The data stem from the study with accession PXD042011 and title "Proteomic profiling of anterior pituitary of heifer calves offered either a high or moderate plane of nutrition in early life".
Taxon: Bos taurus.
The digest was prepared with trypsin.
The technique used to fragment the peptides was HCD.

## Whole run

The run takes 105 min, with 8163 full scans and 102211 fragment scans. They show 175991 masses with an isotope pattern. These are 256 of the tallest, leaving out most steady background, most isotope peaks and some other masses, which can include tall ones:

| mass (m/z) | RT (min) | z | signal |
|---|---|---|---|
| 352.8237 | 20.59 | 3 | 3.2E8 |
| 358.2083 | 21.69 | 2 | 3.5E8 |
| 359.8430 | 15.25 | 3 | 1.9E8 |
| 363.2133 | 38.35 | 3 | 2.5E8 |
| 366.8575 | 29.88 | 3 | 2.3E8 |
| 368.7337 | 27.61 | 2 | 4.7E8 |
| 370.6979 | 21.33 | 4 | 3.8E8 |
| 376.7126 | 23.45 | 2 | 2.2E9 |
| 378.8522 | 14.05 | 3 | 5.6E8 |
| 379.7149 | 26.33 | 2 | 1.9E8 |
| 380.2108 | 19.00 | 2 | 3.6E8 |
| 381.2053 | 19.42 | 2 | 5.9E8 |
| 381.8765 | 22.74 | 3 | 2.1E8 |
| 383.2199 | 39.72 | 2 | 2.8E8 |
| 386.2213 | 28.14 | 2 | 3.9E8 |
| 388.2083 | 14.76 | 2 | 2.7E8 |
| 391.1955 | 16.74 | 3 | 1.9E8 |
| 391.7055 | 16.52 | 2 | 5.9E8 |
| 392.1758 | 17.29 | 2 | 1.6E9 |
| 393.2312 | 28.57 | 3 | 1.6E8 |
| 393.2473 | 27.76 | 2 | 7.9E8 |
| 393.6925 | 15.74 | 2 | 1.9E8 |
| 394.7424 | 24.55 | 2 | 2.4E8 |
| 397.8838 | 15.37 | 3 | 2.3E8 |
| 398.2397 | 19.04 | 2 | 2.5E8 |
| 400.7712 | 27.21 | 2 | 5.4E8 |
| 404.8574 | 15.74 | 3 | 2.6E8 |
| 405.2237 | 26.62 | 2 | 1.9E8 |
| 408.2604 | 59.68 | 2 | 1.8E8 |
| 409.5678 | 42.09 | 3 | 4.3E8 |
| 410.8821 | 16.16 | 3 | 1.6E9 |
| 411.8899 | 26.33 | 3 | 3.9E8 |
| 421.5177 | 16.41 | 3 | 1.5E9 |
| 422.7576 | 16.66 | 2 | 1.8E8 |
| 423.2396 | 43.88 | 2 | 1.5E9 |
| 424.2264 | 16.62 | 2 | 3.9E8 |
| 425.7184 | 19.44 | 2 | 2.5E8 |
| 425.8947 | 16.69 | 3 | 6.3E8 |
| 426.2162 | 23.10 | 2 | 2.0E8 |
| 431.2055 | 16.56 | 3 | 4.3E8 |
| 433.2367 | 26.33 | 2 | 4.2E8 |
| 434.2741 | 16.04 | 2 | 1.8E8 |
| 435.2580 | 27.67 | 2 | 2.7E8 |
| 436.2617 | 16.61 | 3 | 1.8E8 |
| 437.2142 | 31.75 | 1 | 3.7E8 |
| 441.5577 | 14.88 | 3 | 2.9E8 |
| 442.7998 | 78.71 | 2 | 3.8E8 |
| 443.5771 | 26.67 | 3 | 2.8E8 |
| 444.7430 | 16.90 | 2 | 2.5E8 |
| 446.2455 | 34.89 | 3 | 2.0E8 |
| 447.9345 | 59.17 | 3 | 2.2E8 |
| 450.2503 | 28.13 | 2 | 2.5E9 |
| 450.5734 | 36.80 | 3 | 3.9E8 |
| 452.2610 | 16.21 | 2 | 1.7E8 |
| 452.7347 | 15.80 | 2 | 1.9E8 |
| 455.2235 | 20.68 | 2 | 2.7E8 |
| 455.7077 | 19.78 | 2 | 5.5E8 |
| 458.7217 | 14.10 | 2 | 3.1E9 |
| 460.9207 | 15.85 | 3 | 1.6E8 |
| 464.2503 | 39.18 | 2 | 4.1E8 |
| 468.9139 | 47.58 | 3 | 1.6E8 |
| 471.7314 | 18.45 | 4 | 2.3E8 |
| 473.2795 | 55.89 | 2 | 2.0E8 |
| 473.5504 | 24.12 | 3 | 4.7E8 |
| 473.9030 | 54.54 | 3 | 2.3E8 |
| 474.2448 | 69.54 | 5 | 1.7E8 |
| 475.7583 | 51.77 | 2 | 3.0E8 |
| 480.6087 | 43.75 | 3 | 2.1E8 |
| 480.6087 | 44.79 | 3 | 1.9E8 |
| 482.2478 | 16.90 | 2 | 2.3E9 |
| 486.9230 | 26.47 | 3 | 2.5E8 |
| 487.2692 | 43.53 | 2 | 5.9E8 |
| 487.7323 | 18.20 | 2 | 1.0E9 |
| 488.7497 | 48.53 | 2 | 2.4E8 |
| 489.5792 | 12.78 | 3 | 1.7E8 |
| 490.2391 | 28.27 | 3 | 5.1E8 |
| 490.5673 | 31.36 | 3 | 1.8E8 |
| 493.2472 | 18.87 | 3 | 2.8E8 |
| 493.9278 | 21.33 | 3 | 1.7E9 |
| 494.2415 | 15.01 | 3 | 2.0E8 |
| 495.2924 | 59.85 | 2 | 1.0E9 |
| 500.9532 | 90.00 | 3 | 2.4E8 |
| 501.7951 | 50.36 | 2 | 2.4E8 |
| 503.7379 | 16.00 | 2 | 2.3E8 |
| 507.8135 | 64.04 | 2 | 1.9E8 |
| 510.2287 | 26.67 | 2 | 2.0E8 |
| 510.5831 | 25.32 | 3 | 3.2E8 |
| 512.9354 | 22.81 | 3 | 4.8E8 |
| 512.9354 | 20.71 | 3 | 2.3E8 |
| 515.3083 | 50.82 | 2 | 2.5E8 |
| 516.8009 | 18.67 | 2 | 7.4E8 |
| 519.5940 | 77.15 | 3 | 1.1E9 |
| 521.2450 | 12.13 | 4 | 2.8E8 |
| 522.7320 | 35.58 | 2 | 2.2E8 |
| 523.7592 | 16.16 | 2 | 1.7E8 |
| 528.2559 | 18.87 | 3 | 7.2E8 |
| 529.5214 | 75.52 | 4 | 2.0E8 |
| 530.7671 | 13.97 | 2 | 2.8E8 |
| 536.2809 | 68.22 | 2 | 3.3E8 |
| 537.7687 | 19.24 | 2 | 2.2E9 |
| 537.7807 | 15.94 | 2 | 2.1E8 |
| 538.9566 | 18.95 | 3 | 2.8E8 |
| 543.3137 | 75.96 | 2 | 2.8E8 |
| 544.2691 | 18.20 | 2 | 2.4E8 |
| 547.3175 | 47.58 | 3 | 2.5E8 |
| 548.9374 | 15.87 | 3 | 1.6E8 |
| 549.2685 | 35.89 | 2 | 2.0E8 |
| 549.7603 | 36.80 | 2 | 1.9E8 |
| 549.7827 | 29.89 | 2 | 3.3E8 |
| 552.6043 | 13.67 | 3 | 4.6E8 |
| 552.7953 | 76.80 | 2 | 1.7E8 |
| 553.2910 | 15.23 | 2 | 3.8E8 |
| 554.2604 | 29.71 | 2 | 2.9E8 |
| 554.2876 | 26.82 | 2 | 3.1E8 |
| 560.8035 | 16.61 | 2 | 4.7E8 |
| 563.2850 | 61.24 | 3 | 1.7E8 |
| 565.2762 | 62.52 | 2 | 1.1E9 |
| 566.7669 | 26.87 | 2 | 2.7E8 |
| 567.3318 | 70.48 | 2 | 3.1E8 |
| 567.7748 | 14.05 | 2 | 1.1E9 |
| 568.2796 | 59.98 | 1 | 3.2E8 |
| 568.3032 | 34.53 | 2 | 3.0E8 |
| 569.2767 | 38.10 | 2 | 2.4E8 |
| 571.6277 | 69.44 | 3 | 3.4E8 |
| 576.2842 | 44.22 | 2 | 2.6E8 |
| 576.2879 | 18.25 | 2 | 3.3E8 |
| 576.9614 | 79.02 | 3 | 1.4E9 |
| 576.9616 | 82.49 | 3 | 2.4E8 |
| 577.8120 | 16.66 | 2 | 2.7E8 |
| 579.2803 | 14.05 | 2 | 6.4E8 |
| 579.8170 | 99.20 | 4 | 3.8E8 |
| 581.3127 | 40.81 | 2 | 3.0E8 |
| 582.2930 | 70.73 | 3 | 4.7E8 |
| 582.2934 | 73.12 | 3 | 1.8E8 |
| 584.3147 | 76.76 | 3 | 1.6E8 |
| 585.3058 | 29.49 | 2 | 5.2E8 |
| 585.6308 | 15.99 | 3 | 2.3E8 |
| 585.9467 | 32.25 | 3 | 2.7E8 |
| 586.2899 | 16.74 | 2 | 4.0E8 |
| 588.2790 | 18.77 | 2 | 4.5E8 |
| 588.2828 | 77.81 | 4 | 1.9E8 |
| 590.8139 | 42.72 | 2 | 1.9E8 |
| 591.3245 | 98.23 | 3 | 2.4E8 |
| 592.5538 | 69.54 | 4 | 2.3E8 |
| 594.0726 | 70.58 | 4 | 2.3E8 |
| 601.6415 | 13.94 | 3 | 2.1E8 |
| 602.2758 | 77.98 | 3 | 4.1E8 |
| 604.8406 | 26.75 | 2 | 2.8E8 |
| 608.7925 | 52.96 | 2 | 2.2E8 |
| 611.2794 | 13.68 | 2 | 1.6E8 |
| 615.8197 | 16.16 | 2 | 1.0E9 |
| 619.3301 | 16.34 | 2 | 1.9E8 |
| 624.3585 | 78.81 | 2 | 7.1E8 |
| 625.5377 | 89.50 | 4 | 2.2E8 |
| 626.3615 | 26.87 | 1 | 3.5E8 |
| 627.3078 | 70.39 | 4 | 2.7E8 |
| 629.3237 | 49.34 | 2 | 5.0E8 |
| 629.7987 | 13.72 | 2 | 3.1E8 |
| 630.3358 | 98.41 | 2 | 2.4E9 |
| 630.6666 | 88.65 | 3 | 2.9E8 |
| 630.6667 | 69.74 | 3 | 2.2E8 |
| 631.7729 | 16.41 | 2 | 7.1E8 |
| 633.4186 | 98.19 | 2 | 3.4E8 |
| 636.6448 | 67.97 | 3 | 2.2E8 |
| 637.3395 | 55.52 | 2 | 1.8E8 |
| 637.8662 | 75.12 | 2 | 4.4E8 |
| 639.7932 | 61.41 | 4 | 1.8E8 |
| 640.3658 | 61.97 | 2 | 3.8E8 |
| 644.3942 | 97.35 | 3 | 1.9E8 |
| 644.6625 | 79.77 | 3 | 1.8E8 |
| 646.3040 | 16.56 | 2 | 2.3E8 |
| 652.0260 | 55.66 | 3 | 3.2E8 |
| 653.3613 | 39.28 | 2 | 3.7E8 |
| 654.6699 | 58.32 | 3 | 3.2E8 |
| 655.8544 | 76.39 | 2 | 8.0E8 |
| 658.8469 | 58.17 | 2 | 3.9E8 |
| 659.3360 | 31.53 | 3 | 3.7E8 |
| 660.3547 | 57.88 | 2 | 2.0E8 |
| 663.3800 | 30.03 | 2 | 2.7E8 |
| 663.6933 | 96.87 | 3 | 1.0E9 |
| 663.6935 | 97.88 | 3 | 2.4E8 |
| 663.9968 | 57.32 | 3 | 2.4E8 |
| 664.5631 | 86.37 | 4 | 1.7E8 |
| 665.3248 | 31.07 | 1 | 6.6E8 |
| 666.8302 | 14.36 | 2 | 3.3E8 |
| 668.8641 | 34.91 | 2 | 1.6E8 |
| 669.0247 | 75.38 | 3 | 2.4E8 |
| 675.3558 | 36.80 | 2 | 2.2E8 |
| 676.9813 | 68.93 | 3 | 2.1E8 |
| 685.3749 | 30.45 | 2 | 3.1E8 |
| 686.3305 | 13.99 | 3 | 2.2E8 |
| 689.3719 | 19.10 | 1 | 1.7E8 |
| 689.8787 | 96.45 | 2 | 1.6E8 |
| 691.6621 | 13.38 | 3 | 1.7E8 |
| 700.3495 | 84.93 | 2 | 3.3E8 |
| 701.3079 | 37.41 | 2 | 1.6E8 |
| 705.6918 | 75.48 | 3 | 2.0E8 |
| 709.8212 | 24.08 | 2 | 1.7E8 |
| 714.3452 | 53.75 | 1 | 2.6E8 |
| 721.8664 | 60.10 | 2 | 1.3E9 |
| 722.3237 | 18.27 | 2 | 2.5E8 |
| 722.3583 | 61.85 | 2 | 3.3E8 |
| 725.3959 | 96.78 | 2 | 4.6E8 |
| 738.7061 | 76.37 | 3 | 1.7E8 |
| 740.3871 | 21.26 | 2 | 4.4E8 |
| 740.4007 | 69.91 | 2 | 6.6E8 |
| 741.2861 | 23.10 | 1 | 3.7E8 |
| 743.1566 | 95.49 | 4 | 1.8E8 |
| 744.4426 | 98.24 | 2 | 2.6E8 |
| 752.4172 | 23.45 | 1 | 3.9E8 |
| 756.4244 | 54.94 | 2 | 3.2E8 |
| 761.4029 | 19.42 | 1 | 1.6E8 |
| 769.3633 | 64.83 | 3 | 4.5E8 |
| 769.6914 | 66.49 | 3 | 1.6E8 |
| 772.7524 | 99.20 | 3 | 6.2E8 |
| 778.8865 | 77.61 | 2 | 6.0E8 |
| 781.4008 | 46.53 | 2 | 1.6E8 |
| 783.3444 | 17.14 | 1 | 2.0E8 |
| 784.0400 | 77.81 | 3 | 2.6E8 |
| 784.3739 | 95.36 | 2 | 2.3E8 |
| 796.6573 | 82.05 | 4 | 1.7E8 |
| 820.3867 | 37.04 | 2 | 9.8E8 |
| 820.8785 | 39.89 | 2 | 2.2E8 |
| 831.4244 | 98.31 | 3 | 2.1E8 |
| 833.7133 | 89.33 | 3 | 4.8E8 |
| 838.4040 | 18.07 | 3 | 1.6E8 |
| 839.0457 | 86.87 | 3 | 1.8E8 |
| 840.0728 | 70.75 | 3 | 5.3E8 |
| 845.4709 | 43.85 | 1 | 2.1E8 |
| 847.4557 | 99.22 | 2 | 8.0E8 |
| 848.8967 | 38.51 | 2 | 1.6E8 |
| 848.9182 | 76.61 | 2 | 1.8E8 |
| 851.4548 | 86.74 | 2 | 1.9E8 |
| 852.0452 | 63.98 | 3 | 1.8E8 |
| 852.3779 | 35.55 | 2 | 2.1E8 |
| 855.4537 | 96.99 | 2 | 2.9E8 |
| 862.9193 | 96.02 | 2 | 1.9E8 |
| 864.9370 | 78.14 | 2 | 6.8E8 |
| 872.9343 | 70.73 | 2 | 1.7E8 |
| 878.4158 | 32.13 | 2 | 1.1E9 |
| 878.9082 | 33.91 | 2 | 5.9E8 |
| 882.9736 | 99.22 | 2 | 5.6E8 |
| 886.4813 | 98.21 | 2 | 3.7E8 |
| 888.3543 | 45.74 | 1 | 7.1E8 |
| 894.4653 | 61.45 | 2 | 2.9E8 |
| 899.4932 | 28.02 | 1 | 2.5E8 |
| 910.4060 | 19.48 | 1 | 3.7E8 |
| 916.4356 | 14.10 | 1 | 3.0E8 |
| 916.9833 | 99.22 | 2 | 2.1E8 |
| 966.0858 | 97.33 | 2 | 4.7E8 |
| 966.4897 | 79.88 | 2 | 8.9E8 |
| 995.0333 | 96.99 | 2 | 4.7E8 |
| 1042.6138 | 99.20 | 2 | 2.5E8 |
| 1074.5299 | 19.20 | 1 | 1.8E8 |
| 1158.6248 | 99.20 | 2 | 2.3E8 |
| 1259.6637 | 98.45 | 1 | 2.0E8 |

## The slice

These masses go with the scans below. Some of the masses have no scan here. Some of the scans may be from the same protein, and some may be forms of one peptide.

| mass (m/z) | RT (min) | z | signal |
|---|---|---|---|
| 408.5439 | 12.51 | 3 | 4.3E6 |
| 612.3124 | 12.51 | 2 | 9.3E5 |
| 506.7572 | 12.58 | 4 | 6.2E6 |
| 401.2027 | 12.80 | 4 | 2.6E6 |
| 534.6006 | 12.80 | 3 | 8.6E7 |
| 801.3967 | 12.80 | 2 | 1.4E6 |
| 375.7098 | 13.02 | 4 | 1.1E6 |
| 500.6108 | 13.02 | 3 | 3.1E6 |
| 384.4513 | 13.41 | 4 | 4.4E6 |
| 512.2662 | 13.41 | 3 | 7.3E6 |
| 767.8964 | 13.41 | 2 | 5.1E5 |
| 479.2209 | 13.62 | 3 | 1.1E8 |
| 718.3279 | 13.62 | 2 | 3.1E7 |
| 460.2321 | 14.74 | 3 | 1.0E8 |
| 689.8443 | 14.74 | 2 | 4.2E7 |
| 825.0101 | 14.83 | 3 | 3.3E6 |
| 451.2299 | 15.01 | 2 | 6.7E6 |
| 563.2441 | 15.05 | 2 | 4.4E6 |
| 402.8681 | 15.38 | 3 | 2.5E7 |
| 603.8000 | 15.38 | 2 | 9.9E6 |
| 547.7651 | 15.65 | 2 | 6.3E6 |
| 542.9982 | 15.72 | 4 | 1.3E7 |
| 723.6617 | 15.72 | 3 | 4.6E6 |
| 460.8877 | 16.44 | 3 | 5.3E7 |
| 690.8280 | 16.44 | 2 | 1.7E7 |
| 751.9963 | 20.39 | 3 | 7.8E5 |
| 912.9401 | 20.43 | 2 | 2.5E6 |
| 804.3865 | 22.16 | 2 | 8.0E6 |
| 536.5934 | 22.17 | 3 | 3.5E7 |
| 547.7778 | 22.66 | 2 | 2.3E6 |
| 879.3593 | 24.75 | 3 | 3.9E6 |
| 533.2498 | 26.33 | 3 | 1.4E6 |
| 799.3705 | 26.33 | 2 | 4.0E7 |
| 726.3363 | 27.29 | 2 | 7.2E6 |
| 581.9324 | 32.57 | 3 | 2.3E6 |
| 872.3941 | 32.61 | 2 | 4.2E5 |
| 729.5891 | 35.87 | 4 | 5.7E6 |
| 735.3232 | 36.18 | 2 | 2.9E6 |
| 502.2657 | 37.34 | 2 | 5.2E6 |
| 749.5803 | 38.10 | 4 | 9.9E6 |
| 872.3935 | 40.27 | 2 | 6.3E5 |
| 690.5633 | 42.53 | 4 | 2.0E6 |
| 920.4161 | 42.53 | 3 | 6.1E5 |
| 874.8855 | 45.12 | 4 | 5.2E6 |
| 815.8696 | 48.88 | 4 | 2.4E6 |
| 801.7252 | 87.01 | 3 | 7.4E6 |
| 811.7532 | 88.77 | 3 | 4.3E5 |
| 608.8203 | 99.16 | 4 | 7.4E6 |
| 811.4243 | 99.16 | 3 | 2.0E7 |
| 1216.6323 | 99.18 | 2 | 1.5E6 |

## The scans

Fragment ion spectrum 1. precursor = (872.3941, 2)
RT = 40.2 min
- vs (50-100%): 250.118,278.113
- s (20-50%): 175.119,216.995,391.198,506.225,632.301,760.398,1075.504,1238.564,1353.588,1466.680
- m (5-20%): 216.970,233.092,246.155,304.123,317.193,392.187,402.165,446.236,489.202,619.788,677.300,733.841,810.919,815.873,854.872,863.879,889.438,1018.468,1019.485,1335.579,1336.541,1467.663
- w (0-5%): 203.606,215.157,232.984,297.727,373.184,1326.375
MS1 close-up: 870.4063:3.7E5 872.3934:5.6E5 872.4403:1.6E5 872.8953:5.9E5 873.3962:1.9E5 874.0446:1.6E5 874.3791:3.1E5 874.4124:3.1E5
Peak annotations:
- 175.119: y_1+
- 246.155: y_2+
- 250.118: a_2+
- 278.113: b_2+
- 317.193: y_3+
- 373.184: b_3-H2O+
- 391.198: b_3+
- 446.236: y_4+
- 489.202: b_4-NH3+
- 506.225: b_4+
- 619.788: y_11++
- 632.301: y_6+
- 677.300: y_12++
- 733.841: y_13++
- 760.398: y_7+
- 863.879: p-NH3++
- 889.438: y_8+
- 1075.504: y_10+
- 1238.564: y_11+
- 1335.579: y_12-H2O+
- 1353.588: y_12+
- 1466.680: y_13+
Top candidate: NYLDYGEEKGEEAAR (99%)
From: Secretogranin-1 (CHGB, P23389)

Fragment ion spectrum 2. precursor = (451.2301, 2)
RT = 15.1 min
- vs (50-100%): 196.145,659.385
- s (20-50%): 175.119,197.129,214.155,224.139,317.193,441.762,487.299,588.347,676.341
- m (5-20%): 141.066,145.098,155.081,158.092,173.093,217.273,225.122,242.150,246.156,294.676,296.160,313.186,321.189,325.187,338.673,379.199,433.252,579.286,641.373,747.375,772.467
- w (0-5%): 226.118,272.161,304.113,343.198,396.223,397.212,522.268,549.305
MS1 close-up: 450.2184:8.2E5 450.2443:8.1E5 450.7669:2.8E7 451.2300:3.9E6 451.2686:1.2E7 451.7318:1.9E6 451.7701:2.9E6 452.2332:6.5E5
Peak annotations:
- 155.081: b_2+
- 158.092: y_1-NH3+
- 175.119: y_1+
- 226.118: b_3+
- 338.673: y_6++
- 522.268: y_4+
- 579.286: y_5+
- 676.341: y_6+
- 747.375: y_7+
Top candidate: GPAPGPSYR (90%)
From: Secretogranin-1 (CHGB, P23389)

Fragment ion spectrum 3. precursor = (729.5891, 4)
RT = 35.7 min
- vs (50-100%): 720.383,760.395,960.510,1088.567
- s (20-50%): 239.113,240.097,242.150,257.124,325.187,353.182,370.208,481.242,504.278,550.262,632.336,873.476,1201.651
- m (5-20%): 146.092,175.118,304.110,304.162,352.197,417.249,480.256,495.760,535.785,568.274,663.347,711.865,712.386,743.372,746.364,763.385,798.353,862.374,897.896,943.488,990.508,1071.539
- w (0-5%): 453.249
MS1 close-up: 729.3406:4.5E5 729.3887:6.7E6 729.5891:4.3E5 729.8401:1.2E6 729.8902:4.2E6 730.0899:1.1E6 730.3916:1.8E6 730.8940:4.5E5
Peak annotations:
- 175.118: y_1+
- 495.760: b_9++
- 746.364: b_7-NH3+
- 763.385: b_7+
- 798.353: y_14++
- 862.374: y_15++
- 897.896: y_16++
- 990.508: b_9+
Top candidate: RHGLSPDLNMAQGYSEESEEERGPAR (60%)
From: a variant or close relative of Secretogranin-1 (CHGB, P23389), if the peptide is right
Probably co-isolated: QQIQSIQQSIER, 2+, precursor 729.39. Ions: b_2+ 257.124, y_2+ 304.162, b_3+ 370.208, y_4+ 504.278, y_5+ 632.336, y_6+ 760.395, y_7+ 873.476, y_8+ 960.510, y_9+ 1088.567, y_10+ 1201.651

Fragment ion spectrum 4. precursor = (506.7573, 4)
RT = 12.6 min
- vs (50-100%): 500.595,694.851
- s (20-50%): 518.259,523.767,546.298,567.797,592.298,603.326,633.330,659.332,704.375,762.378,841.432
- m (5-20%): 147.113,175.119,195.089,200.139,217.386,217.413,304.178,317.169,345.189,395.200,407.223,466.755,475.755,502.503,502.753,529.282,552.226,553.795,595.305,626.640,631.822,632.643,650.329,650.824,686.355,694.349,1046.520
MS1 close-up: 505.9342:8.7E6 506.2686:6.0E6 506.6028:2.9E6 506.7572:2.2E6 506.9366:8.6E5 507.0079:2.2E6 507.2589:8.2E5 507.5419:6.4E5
Peak annotations:
- 147.113: y_1+
- 317.169: y_5++
- 502.503: p-NH3++++
- 502.753: p-NH3++++ 13C
- 518.259: b_8++
- 546.298: y_4+
- 567.797: b_9++
- 626.640: b_15+++
- 631.822: b_10++
- 633.330: y_5+
- 762.378: y_6+
Top candidate: [Carbamidomethyl]-FLGETHHRVQESQRDK (25%)
From: Secretogranin-1 (CHGB, P23389), if the peptide is right

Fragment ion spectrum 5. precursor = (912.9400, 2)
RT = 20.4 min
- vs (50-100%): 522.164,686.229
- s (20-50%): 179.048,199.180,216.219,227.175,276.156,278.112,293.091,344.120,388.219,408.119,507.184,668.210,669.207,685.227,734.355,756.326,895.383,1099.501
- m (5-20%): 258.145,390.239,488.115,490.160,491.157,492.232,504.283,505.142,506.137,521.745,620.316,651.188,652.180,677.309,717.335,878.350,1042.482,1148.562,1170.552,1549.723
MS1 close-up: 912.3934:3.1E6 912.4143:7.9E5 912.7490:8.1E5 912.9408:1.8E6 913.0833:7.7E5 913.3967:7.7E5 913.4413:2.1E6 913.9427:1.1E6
Peak annotations:
- 258.145: y_2-H2O+
- 276.156: y_2+
- 492.232: y_4+
- 677.309: y_6+
- 1148.562: b_12+
- 1549.723: b_16+
Top candidate: ARGGEAAAYSTLGQTDEK (60%)
From: Secretogranin-1 (CHGB, P23389), if the peptide is right

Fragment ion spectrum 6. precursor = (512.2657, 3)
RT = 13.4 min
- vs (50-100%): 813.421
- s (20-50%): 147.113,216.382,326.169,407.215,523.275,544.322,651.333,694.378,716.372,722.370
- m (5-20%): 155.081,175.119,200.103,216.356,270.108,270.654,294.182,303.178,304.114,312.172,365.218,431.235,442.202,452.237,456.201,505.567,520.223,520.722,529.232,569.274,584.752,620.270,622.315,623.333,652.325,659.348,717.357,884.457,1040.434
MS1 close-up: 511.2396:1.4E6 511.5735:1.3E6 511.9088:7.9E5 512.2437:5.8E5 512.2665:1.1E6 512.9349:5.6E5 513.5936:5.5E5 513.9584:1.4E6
Peak annotations:
- 155.081: internal-PG
- 175.119: y_1+
- 200.103: internal-AQ
- 270.108: internal-PGD
- 303.178: y_3+
- 326.169: b_6++
- 407.215: y_8++
- 431.235: y_4+
- 452.237: b_4+
- 523.275: b_5+
- 544.322: y_5+
- 651.333: b_6+
- 659.348: y_6+
- 694.378: a_7+
- 716.372: y_7+
- 722.370: b_7+
- 813.421: y_8+
- 884.457: y_9+
Top candidate: RHSAAQAPGDLQGAR (99%)
From: Secretogranin-1 (CHGB, P23389)

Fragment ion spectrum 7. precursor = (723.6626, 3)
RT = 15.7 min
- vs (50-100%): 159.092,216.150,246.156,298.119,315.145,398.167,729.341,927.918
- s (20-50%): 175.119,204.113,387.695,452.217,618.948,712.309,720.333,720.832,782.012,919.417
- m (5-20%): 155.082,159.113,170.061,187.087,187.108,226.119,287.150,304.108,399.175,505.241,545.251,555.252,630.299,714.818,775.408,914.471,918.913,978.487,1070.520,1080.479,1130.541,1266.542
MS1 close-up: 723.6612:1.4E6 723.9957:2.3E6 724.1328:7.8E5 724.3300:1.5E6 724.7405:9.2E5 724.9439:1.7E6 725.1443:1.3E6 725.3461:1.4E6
Peak annotations:
- 159.092: imm W
- 175.119: y_1+
- 226.119: internal-QP
- 246.156: y_2+
- 287.150: a_2+
- 298.119: b_2-NH3+
- 315.145: b_2+
- 387.695: y_6++
- 398.167: internal-PQGD
- 452.217: y_7++
- 545.251: y_9++
- 555.252: internal-PRDAD
- 618.948: y_16+++
- 712.309: b_6+
- 720.333: y_12-H2O++
- 720.832: y_12-NH3++
- 729.341: y_12++
- 918.913: y_16-H2O++
- 919.417: y_16-NH3++
- 927.918: y_16++
- 1080.479: b_9+
- 1266.542: b_11+
Top candidate: WQPQGDPRDADENREEAR (90%)
From: Secretogranin-1 (CHGB, P23389)

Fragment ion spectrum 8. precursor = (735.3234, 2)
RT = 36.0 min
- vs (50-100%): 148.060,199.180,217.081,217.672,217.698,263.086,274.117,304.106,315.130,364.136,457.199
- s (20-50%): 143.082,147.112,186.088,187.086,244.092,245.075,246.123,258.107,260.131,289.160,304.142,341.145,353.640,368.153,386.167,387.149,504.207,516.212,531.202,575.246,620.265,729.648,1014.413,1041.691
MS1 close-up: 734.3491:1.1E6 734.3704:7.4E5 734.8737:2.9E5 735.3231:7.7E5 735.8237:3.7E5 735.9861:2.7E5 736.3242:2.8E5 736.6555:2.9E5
Peak annotations:
- 148.060: y_1+
- 244.092: b_3+
- 245.075: y_2-H2O+
- 258.107: internal-GEA
- 263.086: y_2+
- 315.130: b_4+
- 364.136: y_3+
- 368.153: b_5-H2O+
- 386.167: b_5+
- 457.199: b_6+
- 531.202: y_5-H2O+
- 620.265: b_7+
Top candidate: GGEAAAYSTLGQTDE (99%)
From: Secretogranin-1 (CHGB, P23389)

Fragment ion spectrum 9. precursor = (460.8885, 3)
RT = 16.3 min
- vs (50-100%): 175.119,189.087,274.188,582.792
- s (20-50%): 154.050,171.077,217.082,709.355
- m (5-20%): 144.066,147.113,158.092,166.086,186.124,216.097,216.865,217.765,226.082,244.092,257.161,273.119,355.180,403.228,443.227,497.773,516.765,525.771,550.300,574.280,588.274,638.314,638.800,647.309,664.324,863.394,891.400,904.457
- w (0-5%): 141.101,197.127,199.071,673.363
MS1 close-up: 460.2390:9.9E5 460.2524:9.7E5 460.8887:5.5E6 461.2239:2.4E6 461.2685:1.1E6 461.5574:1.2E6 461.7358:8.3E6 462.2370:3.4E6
Peak annotations:
- 158.092: y_1-NH3+
- 175.119: y_1+
- 189.087: a_2+
- 199.071: b_2-H2O+
- 216.097: internal-NT
- 217.082: b_2+
- 226.082: internal-EN-H2O
- 244.092: internal-EN
- 257.161: y_2-NH3+
- 274.188: y_2+
- 403.228: y_3+
- 516.765: y_8-H2O++
- 525.771: y_8++
- 550.300: y_4+
- 574.280: y_9-NH3++
- 582.792: y_9++
- 638.314: y_10-H2O++
- 638.800: y_10-NH3++
- 647.309: y_10++
- 904.457: y_7-NH3+
Top candidate: SENENTRFEVR (99%)
From: Secretogranin-1 (CHGB, P23389)

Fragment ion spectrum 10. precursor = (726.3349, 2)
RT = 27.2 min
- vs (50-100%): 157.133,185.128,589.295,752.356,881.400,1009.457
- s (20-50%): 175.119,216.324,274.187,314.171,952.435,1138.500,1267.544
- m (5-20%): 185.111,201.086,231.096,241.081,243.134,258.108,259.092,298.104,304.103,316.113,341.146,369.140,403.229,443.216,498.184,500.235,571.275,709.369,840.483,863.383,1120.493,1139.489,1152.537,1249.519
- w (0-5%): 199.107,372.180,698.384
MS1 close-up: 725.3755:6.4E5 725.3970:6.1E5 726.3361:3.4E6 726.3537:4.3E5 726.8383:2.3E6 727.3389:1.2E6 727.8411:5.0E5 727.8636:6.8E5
Peak annotations:
- 157.133: a_2+
- 175.119: y_1+
- 185.128: b_2+
- 201.086: internal-AE
- 231.096: internal-EE-CO
- 241.081: internal-EE-H2O
- 243.134: internal-LE
- 258.108: internal-EGA
- 259.092: internal-EE
- 274.187: y_2+
- 298.104: internal-EEG-H2O
- 314.171: b_3+
- 316.113: internal-EEG
- 403.229: y_3+
- 443.216: b_4+
- 500.235: b_5+
- 571.275: b_6+
- 589.295: y_5+
- 752.356: y_6+
- 863.383: b_8+
- 881.400: y_7+
- 952.435: y_8+
- 1009.457: y_9+
- 1120.493: y_10-H2O+
- 1138.500: y_10+
- 1267.544: y_11+
Top candidate: ALEEGAEYGEEVR (99%)
From: Secretogranin-1 (CHGB, P23389)

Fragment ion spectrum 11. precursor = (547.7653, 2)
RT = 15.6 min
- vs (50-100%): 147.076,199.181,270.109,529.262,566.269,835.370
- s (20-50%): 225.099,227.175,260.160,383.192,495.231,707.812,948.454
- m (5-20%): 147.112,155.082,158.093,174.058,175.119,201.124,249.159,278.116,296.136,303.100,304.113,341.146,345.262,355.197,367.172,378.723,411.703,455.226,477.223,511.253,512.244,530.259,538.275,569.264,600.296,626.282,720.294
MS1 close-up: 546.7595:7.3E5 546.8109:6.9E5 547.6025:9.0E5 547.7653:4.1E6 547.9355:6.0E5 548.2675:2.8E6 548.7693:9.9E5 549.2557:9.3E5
Peak annotations:
- 147.076: y_1+
- 155.082: internal-PG
- 225.099: b_2+
- 260.160: y_2+
- 270.109: internal-PGD
- 296.136: b_3+
- 341.146: internal-APGD
- 367.172: b_4+
- 383.192: internal-PGDL
- 477.223: b_5-H2O+
- 495.231: b_5+
- 511.253: y_5-H2O+
- 529.262: y_5+
- 538.275: a_6+
- 566.269: b_6+
- 600.296: y_6+
- 835.370: b_9+
- 948.454: b_10+
Top candidate: HSAAQAPGDLQ (99%)
From: Secretogranin-1 (CHGB, P23389)

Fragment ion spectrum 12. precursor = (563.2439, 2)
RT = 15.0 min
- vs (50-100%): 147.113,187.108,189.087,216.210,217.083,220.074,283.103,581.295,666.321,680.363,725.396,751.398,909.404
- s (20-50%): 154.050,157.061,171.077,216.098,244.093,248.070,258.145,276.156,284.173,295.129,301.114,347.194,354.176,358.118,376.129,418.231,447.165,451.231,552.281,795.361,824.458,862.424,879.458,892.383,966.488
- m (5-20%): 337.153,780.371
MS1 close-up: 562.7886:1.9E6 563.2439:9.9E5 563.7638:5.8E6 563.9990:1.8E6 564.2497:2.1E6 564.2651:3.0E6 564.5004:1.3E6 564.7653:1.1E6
Peak annotations:
- 189.087: a_2+
- 217.083: b_2+
- 295.129: y_2+
- 451.231: y_3+
- 552.281: y_4+
- 666.321: y_5+
- 795.361: y_6+
- 892.383: y_7-NH3+
- 909.404: y_7+
Top candidate: SENENTRFE (99%)
From: Secretogranin-1 (CHGB, P23389)

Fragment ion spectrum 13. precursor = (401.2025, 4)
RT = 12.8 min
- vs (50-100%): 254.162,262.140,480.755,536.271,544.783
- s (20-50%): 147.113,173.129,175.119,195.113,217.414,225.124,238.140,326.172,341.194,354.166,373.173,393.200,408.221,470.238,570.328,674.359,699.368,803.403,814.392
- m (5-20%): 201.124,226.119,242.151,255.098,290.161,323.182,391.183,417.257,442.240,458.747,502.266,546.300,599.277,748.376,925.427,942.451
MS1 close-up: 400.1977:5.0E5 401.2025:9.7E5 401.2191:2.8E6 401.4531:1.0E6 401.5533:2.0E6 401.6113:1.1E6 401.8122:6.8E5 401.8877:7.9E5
Peak annotations:
- 175.119: y_1+
- 254.162: b_2+
- 323.182: b_3-H2O+
- 341.194: b_3+
- 393.200: y_6-H2O++
- 417.257: y_3+
- 442.240: a_4+
- 458.747: y_7++
- 470.238: b_4+
- 502.266: y_8++
- 546.300: y_4+
- 599.277: b_5+
- 674.359: y_5+
- 803.403: y_6+
Top candidate: RPSEESLEQENKR (99%)
From: Secretogranin-1 (CHGB, P23389)

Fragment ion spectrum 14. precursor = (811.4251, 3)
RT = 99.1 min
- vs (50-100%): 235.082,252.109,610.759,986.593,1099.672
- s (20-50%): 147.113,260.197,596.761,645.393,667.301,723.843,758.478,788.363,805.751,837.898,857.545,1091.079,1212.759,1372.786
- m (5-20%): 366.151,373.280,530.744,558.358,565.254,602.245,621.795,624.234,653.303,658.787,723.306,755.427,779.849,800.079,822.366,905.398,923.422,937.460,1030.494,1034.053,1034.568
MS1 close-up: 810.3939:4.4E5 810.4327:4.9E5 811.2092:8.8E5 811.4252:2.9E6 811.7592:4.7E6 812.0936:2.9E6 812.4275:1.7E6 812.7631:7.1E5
Peak annotations:
- 147.113: y_1+
- 235.082: b_2-NH3+
- 252.109: b_2+
- 260.197: y_2+
- 366.151: b_3+
- 373.280: y_3+
- 530.744: b_9++
- 558.358: y_5+
- 602.245: b_10-NH3++
- 610.759: b_10++
- 624.234: b_5+
- 645.393: y_6+
- 658.787: b_11-NH3++
- 667.301: b_11++
- 723.306: b_6+
- 723.843: b_12++
- 755.427: y_13++
- 758.478: y_7+
- 779.849: b_13-NH3++
- 788.363: b_13++
- 805.751: p-NH3+++
- 822.366: b_7+
- 837.898: b_14++
- 857.545: y_8+
- 923.422: b_8+
- 986.593: y_9+
- 1030.494: b_18++
- 1034.053: y_18++
- 1091.079: y_19++
- 1099.672: y_10+
- 1212.759: y_11+
- 1372.786: y_12+
Top candidate: NHNEEVVTHC[Carbamidomethyl]IIEVLSNALLK (99%)
From: Secretogranin-1 (CHGB, P23389)

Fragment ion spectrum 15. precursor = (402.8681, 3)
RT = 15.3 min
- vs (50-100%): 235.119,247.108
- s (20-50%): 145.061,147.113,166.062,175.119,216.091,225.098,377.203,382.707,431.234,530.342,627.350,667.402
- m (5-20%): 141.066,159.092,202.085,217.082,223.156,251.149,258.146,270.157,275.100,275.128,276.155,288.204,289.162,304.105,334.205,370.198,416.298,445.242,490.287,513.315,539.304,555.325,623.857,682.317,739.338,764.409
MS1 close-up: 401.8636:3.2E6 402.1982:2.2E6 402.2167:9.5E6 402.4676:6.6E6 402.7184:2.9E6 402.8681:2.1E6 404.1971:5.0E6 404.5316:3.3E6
Peak annotations:
- 147.113: y_1+
- 247.108: a_2+
- 258.146: y_2-H2O+
- 275.100: b_2+
- 276.155: y_2+
- 377.203: y_3+
- 382.707: y_6++
- 431.234: y_7++
- 490.287: y_4+
- 627.350: y_5+
- 764.409: y_6+
Top candidate: [Gln->pyro-Glu]-QYAPHHITEK (99%)
From: Secretogranin-1 (CHGB, P23389)

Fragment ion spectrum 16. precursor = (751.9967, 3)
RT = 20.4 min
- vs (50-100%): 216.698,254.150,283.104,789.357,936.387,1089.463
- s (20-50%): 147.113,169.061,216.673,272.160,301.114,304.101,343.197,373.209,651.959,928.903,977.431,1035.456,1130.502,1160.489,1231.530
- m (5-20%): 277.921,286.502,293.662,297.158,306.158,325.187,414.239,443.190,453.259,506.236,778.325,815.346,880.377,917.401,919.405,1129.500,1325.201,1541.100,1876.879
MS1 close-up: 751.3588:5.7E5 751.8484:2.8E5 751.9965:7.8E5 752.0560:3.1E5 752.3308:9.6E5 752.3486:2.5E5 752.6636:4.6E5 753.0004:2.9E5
Peak annotations:
- 147.113: y_1+
- 169.061: b_2-H2O+
- 283.104: b_3-H2O+
- 301.114: b_3+
- 651.959: y_18+++
- 778.325: y_7+
- 815.346: b_16-H2O++
- 880.377: y_16++
- 928.903: y_17++
- 936.387: y_9+
- 977.431: y_18++
- 1035.456: y_10+
Top candidate: EGNPPLEEESHVGTGNSDEEK (90%)
From: Secretogranin-1 (CHGB, P23389)

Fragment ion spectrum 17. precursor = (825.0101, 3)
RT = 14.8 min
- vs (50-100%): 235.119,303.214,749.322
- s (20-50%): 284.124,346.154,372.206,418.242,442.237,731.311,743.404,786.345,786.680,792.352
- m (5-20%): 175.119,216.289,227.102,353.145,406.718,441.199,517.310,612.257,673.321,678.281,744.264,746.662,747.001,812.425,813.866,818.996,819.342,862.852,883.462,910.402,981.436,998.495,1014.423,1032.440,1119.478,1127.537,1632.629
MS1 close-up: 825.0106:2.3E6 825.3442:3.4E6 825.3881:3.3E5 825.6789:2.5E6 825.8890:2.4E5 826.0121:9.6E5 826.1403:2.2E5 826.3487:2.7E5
Peak annotations:
- 175.119: y_1+
- 227.102: internal-PE
- 235.119: b_2+
- 284.124: internal-PEG
- 303.214: y_2+
- 346.154: b_3-H2O+
- 372.206: y_6++
- 406.718: y_7-H3PO4++
- 418.242: y_3+
- 441.199: internal-PEVD
- 442.237: y_8-H3PO4++
- 517.310: y_4+
- 678.281: b_6+
- 731.311: b_7-H2O+
- 743.404: y_6+
- 749.322: b_7+
- 792.352: p-H3PO4+++
- 812.425: y_7-H3PO4+
- 813.866: y_15-H3PO4++
- 819.342: p-NH3+++
- 862.852: y_15++
- 883.462: y_8-H3PO4+
- 910.402: y_7+
- 981.436: y_8+
- 998.495: y_9-H3PO4+
- 1014.423: b_10-H2O+
- 1032.440: b_10+
- 1119.478: b_11+
- 1127.537: y_10-H3PO4+
- 1632.629: b_16-H3PO4+
Top candidate: HPEGQEAPGESEEDAS[Phospho]PEVDKR (99%)
From: Secretogranin-1 (CHGB, P23389)

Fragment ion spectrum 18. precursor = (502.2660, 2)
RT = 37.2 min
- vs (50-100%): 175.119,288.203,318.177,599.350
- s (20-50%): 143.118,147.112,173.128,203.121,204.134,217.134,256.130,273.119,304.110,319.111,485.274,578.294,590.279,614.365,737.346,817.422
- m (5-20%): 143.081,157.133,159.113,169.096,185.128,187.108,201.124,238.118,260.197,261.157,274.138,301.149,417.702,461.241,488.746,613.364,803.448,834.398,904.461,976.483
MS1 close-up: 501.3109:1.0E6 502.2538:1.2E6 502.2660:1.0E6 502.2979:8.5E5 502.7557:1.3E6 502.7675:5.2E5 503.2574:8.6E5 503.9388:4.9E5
Peak annotations:
- 159.113: a_2+
- 169.096: b_2-H2O+
- 175.119: y_1+
- 187.108: b_2+
- 256.130: b_3-H2O+
- 274.138: b_3+
- 288.203: y_2+
- 485.274: y_4-NH3+
- 599.350: y_5+
- 817.422: y_7+
- 904.461: y_8+
Top candidate: VSSMPVDIR (99%)
From: Secretogranin-1 (CHGB, P23389)

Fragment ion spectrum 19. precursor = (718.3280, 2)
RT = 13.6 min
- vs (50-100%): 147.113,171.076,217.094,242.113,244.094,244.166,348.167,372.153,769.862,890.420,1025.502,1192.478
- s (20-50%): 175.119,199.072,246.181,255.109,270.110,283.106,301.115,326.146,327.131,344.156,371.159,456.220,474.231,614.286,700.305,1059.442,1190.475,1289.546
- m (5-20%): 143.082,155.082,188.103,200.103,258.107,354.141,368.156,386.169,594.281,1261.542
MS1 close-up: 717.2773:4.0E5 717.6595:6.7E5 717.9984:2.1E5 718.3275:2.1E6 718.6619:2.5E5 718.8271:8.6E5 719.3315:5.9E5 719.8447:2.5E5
Peak annotations:
- 147.113: y_1+
- 199.072: b_2-H2O+
- 246.181: y_2+
- 1059.442: b_9+
- 1190.475: b_10+
- 1261.542: a_11+
- 1289.546: b_11+
Top candidate: SEGQNREEEMVK (90%)
From: Secretogranin-1 (CHGB, P23389)

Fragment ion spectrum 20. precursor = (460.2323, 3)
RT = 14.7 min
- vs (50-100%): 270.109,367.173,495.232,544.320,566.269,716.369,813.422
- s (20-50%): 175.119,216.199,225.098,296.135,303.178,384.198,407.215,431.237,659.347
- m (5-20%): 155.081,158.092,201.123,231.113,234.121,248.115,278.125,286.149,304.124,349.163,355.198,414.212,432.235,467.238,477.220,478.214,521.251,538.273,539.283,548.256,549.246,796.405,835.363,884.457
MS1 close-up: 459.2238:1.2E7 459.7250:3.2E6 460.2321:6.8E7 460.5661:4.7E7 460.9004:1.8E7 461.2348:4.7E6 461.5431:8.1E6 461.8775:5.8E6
Compared with scan 6, this peptide measures about 156.10 Da lighter. Recurring here: that scan's y_3+, y_4+, y_5+, y_6+, y_7+, y_8+, y_8++ and y_9+. Moved by the same mass: that scan's b_4+ to 296.135 (b_3+ here), b_5+ to 367.173 (b_4+ here), b_6+ to 495.232 (b_5+ here), b_7+ to 566.269 (b_6+ here).
Peak annotations:
- 155.081: internal-PG
- 158.092: y_1-NH3+
- 175.119: y_1+
- 225.098: b_2+
- 270.109: internal-PGD
- 278.125: b_3-H2O+
- 286.149: y_3-NH3+
- 296.135: b_3+
- 303.178: y_3+
- 349.163: b_4-H2O+
- 367.173: b_4+
- 407.215: y_8++
- 414.212: y_4-NH3+
- 431.237: y_4+
- 467.238: a_5+
- 477.220: b_5-H2O+
- 495.232: b_5+
- 538.273: a_6+
- 544.320: y_5+
- 548.256: b_6-H2O+
- 549.246: b_6-NH3+
- 566.269: b_6+
- 659.347: y_6+
- 716.369: y_7+
- 813.422: y_8+
- 835.363: b_9+
- 884.457: y_9+
Top candidate: HSAAQAPGDLQGAR (99%)
From: Secretogranin-1 (CHGB, P23389)

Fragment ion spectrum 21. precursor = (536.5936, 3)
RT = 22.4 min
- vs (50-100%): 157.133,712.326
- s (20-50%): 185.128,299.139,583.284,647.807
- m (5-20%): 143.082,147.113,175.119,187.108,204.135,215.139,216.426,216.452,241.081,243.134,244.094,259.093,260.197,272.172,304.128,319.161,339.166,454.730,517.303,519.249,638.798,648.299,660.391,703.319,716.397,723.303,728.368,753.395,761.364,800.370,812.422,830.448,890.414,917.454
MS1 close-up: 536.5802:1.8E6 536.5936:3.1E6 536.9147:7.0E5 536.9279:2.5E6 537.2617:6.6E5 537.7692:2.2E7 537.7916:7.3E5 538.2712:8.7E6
Peak annotations:
- 157.133: a_2+
- 175.119: y_1+
- 185.128: b_2+
- 215.139: internal-LE-CO
- 241.081: internal-EE-H2O
- 243.134: internal-LE
- 259.093: internal-EE
- 454.730: y_7++
- 519.249: y_8++
- 583.284: y_10++
- 638.798: y_11-H2O++
- 647.807: y_11++
- 703.319: y_12-H2O++
- 712.326: y_12++
- 728.368: y_6-NH3+
Top candidate: ALEEGAEYGEEVRR (90%)
From: Secretogranin-1 (CHGB, P23389)

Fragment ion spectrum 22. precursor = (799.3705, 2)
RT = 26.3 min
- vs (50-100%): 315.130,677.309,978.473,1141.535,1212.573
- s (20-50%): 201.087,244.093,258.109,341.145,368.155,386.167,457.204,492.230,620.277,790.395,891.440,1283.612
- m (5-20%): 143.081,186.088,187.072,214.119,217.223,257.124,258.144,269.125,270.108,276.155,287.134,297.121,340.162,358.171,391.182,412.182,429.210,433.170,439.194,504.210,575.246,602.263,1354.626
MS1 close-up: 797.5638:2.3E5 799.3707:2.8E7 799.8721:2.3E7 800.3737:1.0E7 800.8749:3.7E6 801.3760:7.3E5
Relative to scan 8, the neutral mass is about 128.09 Da heavier. Recurring here: that scan's b_3+, b_4+, b_5+ and b_6+. Shifted by that mass: that scan's y_1+ to 276.155 (y_2+ here), y_2+ to 391.182 (y_3+ here), y_3+ to 492.230 (y_4+ here).
Peak annotations:
- 143.081: internal-AA
- 186.088: internal-GQ
- 187.072: internal-GE
- 201.087: internal-EA
- 214.119: internal-AAA
- 244.093: b_3+
- 258.109: internal-GEA
- 258.144: y_2-H2O+
- 276.155: y_2+
- 287.134: a_4+
- 297.121: b_4-H2O+
- 315.130: b_4+
- 358.171: a_5+
- 368.155: b_5-H2O+
- 386.167: b_5+
- 391.182: y_3+
- 429.210: a_6+
- 439.194: b_6-H2O+
- 457.204: b_6+
- 492.230: y_4+
- 677.309: y_6+
- 790.395: y_7+
- 891.440: y_8+
- 978.473: y_9+
- 1141.535: y_10+
- 1212.573: y_11+
- 1283.612: y_12+
Top candidate: GGEAAAYSTLGQTDEK (99%)
From: Secretogranin-1 (CHGB, P23389)

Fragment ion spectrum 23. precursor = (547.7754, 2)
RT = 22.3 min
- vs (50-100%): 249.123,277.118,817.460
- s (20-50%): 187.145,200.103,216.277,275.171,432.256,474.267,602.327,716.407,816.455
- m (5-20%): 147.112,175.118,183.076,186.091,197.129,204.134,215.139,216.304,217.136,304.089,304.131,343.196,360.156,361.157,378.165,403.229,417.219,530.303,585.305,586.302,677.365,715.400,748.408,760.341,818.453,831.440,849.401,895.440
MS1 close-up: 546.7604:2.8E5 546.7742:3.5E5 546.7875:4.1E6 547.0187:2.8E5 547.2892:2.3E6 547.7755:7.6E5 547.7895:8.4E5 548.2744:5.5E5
Peak annotations:
- 175.118: y_1+
- 183.076: b_2-NH3+
- 200.103: b_2+
- 417.219: y_3+
- 530.303: y_4+
- 677.365: y_5+
- 748.408: y_6+
- 831.440: y_7-CH4SO+
- 895.440: y_7+
Top candidate: AQM[Oxidation]AFLNQR (90%)
From: a variant or close relative of Secretogranin-1 (CHGB, P23389)

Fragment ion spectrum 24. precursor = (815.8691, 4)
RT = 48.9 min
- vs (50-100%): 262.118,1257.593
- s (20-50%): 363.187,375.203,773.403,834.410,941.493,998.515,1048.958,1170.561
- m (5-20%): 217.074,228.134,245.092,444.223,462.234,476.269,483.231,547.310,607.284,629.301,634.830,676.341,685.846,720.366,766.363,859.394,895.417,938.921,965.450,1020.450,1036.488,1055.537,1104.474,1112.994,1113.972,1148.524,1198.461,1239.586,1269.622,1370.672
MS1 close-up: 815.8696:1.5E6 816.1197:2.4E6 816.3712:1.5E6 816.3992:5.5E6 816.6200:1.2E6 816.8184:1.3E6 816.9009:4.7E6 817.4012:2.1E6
Peak annotations:
- 483.231: b_9++
- 607.284: b_6+
- 676.341: y_6+
- 720.366: b_7+
- 766.363: y_14++
- 834.410: b_8+
- 938.921: y_17++
- 965.450: b_9+
- 1020.450: y_18++
- 1036.488: b_10+
- 1048.958: y_19++
- 1104.474: y_20-NH3++
- 1112.994: y_20++
- 1148.524: y_21++
Top candidate: HGLSPDLNMAQGYSEESEEERGPAPGPSYR (90%)
From: Secretogranin-1 (CHGB, P23389)

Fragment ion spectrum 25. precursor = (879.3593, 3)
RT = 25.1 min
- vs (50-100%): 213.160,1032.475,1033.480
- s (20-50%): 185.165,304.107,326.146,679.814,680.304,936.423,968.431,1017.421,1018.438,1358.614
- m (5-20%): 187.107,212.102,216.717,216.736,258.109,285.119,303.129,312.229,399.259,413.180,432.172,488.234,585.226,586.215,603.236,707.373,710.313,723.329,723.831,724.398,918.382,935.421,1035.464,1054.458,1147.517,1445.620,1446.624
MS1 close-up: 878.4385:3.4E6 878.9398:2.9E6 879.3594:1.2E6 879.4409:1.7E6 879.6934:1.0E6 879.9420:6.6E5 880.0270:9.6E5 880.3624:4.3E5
Peak annotations:
- 285.119: b_3-H2O+
- 303.129: b_3+
- 432.172: b_4+
- 585.226: b_6-H2O+
- 586.215: b_6-NH3+
- 603.236: b_6+
- 918.382: y_9-H3PO4+
- 968.431: y_18-H3PO4++
- 1017.421: y_18++
Top candidate: SSQEGNPPLEEESHVGTGNS[Phospho]DEEK (25%) or SSQEGNPPLEEESHVGT[Phospho]GNSDEEK (15%) or SSQEGNPPLEEES[Phospho]HVGTGNSDEEK (15%)
From: Secretogranin-1 (CHGB, P23389), if the peptide is right

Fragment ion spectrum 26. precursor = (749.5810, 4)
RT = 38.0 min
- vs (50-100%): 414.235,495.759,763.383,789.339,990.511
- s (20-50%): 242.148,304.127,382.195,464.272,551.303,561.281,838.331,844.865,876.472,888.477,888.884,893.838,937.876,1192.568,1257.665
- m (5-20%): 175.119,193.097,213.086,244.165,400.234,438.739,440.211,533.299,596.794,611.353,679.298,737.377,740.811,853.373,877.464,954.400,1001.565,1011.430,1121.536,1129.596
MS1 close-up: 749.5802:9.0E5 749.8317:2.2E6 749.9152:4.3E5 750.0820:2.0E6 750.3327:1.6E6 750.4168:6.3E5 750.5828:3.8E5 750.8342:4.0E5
Peak annotations:
- 175.119: y_1+
- 213.086: internal-PD
- 382.195: b_7++
- 400.234: y_4+
- 438.739: b_8++
- 440.211: internal-PDLN
- 464.272: b_4+
- 495.759: b_9++
- 533.299: b_5-H2O+
- 551.303: b_5+
- 561.281: b_10++
- 596.794: b_11++
- 679.298: y_12-H3PO4++
- 763.383: b_7+
- 789.339: y_14-H3PO4++
- 838.331: y_14++
- 853.373: y_15-H3PO4++
- 876.472: b_8+
- 888.884: y_16-H3PO4++
- 893.838: y_15-NH3++
- 937.876: y_16++
- 954.400: y_17-H3PO4++
- 990.511: b_9+
- 1011.430: y_18-H3PO4++
- 1121.536: b_10+
- 1192.568: b_11+
Top candidate: RHGLSPDLNMAQGYS[Phospho]EESEEERGPAR (45%) or RHGLSPDLNMAQGYSEES[Phospho]EEERGPAR (40%)
From: a variant or close relative of Secretogranin-1 (CHGB, P23389)

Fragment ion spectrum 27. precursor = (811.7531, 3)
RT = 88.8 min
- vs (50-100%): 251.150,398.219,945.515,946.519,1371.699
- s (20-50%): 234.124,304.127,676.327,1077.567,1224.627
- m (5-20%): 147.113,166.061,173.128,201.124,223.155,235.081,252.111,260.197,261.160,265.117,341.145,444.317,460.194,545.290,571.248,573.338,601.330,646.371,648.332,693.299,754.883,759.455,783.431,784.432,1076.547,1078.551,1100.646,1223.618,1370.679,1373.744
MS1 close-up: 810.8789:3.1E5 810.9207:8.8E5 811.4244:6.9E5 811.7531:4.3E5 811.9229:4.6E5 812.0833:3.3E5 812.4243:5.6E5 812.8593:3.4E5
Against scan 14, this peptide measures about 0.98 Da heavier. Shared peaks include scan 14's b_2+, y_1+ and y_2+. Moved by the same mass: that scan's y_6+ to 646.371, y_7+ to 759.455, y_10+ to 1100.646, y_12+ to 1373.744.
Peak annotations:
- 147.113: y_1+
- 235.081: b_2-NH3+
- 252.111: b_2+
- 260.197: y_2+
- 444.317: y_4+
- 646.371: y_6+
- 759.455: y_7+
- 1100.646: y_10+
- 1373.744: y_12+
Top candidate: NHNEEVVTHC[Carbamidomethyl]IIEVLSN[Deamidated]ALLK (90%)
From: Secretogranin-1 (CHGB, P23389)

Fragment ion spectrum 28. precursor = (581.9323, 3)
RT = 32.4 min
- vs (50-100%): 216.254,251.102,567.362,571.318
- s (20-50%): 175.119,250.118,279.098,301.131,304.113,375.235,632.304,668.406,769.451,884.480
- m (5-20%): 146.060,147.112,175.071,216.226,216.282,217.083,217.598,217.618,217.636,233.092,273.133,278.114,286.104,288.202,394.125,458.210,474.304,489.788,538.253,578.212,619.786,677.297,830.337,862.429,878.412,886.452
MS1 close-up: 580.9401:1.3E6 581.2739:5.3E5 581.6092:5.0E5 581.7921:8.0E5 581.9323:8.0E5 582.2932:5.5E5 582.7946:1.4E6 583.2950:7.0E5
Same neutral mass as scan 1, in a different charge state, but 8 min earlier. Shared peaks include scan 1's b_2+, y_1+, y_6+, y_11++ and y_12++.
Peak annotations:
- 175.119: y_1+
- 250.118: a_2+
- 278.114: b_2+
- 538.253: y_10++
- 619.786: y_11++
- 632.304: y_6+
- 677.297: y_12++
Top candidate: NYLDYGEEKGEEAAR (90%)
From: Secretogranin-1 (CHGB, P23389)
Probably co-isolated: DYDTTPPVVR, 2+, precursor 581.79. Ions: b_2+ 279.098, b_3+ 394.125, y_5+ 567.362, y_6+ 668.406, y_8+ 884.480

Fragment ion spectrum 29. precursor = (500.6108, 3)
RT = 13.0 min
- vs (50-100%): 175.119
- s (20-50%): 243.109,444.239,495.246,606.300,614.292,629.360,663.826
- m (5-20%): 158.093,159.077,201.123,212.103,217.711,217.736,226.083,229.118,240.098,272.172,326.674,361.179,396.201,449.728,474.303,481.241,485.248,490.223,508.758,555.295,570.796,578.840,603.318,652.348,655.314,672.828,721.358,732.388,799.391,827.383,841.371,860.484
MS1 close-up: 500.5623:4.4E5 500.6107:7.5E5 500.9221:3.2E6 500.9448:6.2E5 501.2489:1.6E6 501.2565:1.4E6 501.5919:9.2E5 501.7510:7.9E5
Peak annotations:
- 158.093: y_1-NH3+
- 175.119: y_1+
- 226.083: b_2-NH3+
- 243.109: b_2+
- 474.303: y_4+
- 578.840: y_10++
- 629.360: y_11++
- 732.388: y_6+
- 860.484: y_7+
Top candidate: NQTPAKKEELVSR (99%)
From: Secretogranin-1 (CHGB, P23389)

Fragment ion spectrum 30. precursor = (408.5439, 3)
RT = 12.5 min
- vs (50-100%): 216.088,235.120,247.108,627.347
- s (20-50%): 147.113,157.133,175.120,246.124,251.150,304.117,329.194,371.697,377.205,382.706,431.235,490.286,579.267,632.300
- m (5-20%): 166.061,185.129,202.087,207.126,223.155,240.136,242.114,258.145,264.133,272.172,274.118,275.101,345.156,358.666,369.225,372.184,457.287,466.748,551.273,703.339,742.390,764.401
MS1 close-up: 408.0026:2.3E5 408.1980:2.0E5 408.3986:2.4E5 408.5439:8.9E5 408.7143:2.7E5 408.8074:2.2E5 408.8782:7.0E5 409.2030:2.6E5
Compared with scan 15, the neutral mass is about 17.03 Da heavier. Shared peaks include scan 15's y_1+, y_3+, y_4+, y_5+, y_6+, y_6++ and y_7++.
Peak annotations:
- 147.113: y_1+
- 258.145: y_2-H2O+
- 264.133: a_2+
- 274.118: b_2-H2O+
- 275.101: b_2-NH3+
- 345.156: b_3-H2O+
- 358.666: b_6-H2O++
- 377.205: y_3+
- 382.706: y_6++
- 431.235: y_7++
- 466.748: y_8++
- 490.286: y_4+
- 579.267: b_5-H2O+
- 627.347: y_5+
- 764.401: y_6+
Top candidate: QYAPHHITEK (99%)
From: Secretogranin-1 (CHGB, P23389)

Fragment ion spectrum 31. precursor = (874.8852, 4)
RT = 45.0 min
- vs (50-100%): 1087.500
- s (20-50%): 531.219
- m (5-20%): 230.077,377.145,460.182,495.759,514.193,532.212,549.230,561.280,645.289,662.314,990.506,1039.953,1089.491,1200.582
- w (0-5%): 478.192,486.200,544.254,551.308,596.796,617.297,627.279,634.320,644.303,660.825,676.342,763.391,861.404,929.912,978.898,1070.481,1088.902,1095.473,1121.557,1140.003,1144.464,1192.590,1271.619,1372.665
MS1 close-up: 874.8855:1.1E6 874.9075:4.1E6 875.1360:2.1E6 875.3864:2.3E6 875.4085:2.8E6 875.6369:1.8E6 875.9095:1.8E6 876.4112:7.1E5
Peak annotations:
- 495.759: b_9++
- 551.308: b_5+
- 561.280: b_10++
- 596.796: b_11++
- 660.825: b_12++
- 676.342: y_6+
- 763.391: b_7+
- 929.912: y_17-H3PO4++
- 978.898: y_17++
- 990.506: b_9+
- 1039.953: y_19-H3PO4++
- 1121.557: b_10+
- 1144.464: y_20-NH3++
- 1192.590: b_11+
Top candidate: RHGLSPDLNMAQGYS[Phospho]EESEEERGPAPGPSYR (40%) or RHGLSPDLNMAQGYSEES[Phospho]EEERGPAPGPSYR (35%) or RHGLSPDLNMAQGYSEESEEERGPAPGPS[Phospho]YR (10%)
From: Secretogranin-1 (CHGB, P23389), if the peptide is right

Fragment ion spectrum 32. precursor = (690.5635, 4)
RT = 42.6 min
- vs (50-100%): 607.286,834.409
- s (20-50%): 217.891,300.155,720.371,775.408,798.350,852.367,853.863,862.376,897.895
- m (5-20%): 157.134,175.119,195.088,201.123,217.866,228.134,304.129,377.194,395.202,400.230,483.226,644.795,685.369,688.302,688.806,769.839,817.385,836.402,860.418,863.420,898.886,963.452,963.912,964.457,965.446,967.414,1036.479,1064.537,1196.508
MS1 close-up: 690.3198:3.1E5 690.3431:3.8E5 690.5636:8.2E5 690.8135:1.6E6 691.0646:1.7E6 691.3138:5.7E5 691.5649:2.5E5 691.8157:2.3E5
Peak annotations:
- 175.119: y_1+
- 195.088: b_2+
- 201.123: internal-LS
- 228.134: internal-LN
- 377.194: b_4-H2O+
- 395.202: b_4+
- 400.230: y_4+
- 483.226: b_9++
- 607.286: b_6+
- 644.795: y_11++
- 685.369: y_6+
- 688.302: y_12++
- 688.806: y_12++ 13C
- 720.371: b_7+
- 769.839: y_13++
- 798.350: y_14++
- 817.385: b_8-NH3+
- 834.409: b_8+
- 853.863: y_15-NH3++
- 862.376: y_15++
- 897.895: y_16++
- 965.446: b_9+
- 1036.479: b_10+
Top candidate: HGLSPDLNMAQGYSEESEEERGPAR (99%)
From: a variant or close relative of Secretogranin-1 (CHGB, P23389)

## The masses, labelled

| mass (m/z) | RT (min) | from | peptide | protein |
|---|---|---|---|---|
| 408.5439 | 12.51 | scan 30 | QYAPHHITEK | CHGB |
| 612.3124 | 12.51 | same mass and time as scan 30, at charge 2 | QYAPHHITEK | CHGB |
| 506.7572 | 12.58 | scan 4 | [Carbamidomethyl]-FLGETHHRVQESQRDK (only a guess) | CHGB, if the peptide is right |
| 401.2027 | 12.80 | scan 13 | RPSEESLEQENKR | CHGB |
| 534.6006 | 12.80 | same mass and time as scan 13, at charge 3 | RPSEESLEQENKR | CHGB |
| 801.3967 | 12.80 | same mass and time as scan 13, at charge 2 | RPSEESLEQENKR | CHGB |
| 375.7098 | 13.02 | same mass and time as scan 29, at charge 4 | NQTPAKKEELVSR | CHGB |
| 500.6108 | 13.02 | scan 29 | NQTPAKKEELVSR | CHGB |
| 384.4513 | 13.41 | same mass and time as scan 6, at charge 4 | RHSAAQAPGDLQGAR | CHGB |
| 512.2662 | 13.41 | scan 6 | RHSAAQAPGDLQGAR | CHGB |
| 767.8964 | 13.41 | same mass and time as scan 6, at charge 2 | RHSAAQAPGDLQGAR | CHGB |
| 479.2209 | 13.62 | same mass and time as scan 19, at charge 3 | SEGQNREEEMVK | CHGB |
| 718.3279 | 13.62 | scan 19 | SEGQNREEEMVK | CHGB |
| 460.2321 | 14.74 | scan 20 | HSAAQAPGDLQGAR | CHGB |
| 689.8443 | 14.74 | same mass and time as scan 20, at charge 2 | HSAAQAPGDLQGAR | CHGB |
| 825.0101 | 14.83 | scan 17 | HPEGQEAPGESEEDAS[Phospho]PEVDKR | CHGB |
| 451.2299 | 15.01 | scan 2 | GPAPGPSYR | CHGB |
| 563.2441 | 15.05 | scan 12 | SENENTRFE | CHGB |
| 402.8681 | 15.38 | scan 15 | [Gln->pyro-Glu]-QYAPHHITEK | CHGB |
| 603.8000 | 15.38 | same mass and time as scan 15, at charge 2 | [Gln->pyro-Glu]-QYAPHHITEK | CHGB |
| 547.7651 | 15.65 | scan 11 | HSAAQAPGDLQ | CHGB |
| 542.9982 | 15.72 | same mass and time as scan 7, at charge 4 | WQPQGDPRDADENREEAR | CHGB |
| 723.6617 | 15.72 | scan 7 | WQPQGDPRDADENREEAR | CHGB |
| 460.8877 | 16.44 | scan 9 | SENENTRFEVR | CHGB |
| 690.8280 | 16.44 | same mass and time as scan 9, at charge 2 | SENENTRFEVR | CHGB |
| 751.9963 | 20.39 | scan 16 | EGNPPLEEESHVGTGNSDEEK | CHGB |
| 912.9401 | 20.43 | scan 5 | ARGGEAAAYSTLGQTDEK (uncertain) | CHGB, if the peptide is right |
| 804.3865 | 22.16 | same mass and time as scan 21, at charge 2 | ALEEGAEYGEEVRR | CHGB |
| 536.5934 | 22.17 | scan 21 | ALEEGAEYGEEVRR | CHGB |
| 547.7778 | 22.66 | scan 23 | AQM[Oxidation]AFLNQR | a variant or close relative of CHGB |
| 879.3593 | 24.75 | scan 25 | SSQEGNPPLEEESHVGTGNS[Phospho]DEEK (only a guess) | CHGB, if the peptide is right |
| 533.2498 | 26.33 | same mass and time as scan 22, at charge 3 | GGEAAAYSTLGQTDEK | CHGB |
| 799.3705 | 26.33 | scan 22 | GGEAAAYSTLGQTDEK | CHGB |
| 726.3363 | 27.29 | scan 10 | ALEEGAEYGEEVR | CHGB |
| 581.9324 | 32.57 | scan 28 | NYLDYGEEKGEEAAR | CHGB |
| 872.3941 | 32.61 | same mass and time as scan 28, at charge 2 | NYLDYGEEKGEEAAR | CHGB |
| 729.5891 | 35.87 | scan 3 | RHGLSPDLNMAQGYSEESEEERGPAR (uncertain) | a variant or close relative of CHGB, if the peptide is right |
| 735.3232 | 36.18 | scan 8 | GGEAAAYSTLGQTDE | CHGB |
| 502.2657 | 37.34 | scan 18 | VSSMPVDIR | CHGB |
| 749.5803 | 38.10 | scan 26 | RHGLSPDLNMAQGYS[Phospho]EESEEERGPAR (site uncertain) | a variant or close relative of CHGB |
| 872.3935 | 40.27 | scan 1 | NYLDYGEEKGEEAAR | CHGB |
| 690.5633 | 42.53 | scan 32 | HGLSPDLNMAQGYSEESEEERGPAR | a variant or close relative of CHGB |
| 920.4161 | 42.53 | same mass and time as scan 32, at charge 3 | HGLSPDLNMAQGYSEESEEERGPAR | a variant or close relative of CHGB |
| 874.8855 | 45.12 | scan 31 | RHGLSPDLNMAQGYS[Phospho]EESEEERGPAPGPSYR (only a guess) | CHGB, if the peptide is right |
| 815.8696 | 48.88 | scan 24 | HGLSPDLNMAQGYSEESEEERGPAPGPSYR | CHGB |
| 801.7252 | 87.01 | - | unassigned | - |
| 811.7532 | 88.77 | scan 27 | NHNEEVVTHC[Carbamidomethyl]IIEVLSN[Deamidated]ALLK | CHGB |
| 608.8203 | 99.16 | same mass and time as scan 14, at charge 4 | NHNEEVVTHC[Carbamidomethyl]IIEVLSNALLK | CHGB |
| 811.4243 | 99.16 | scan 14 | NHNEEVVTHC[Carbamidomethyl]IIEVLSNALLK | CHGB |
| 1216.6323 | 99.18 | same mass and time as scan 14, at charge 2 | NHNEEVVTHC[Carbamidomethyl]IIEVLSNALLK | CHGB |

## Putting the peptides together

- Scans 1, 2, 6, 7, 8, 9, 10, 11, 12, 13, 14, 15, 16, 17, 18, 19, 20, 21, 22, 23, 24, 26, 27, 28, 29, 30 and 32: 24 peptides of Secretogranin-1 (CHGB, P23389) or of its close relatives. Scans 3, 4, 5, 25 and 31 may belong here too.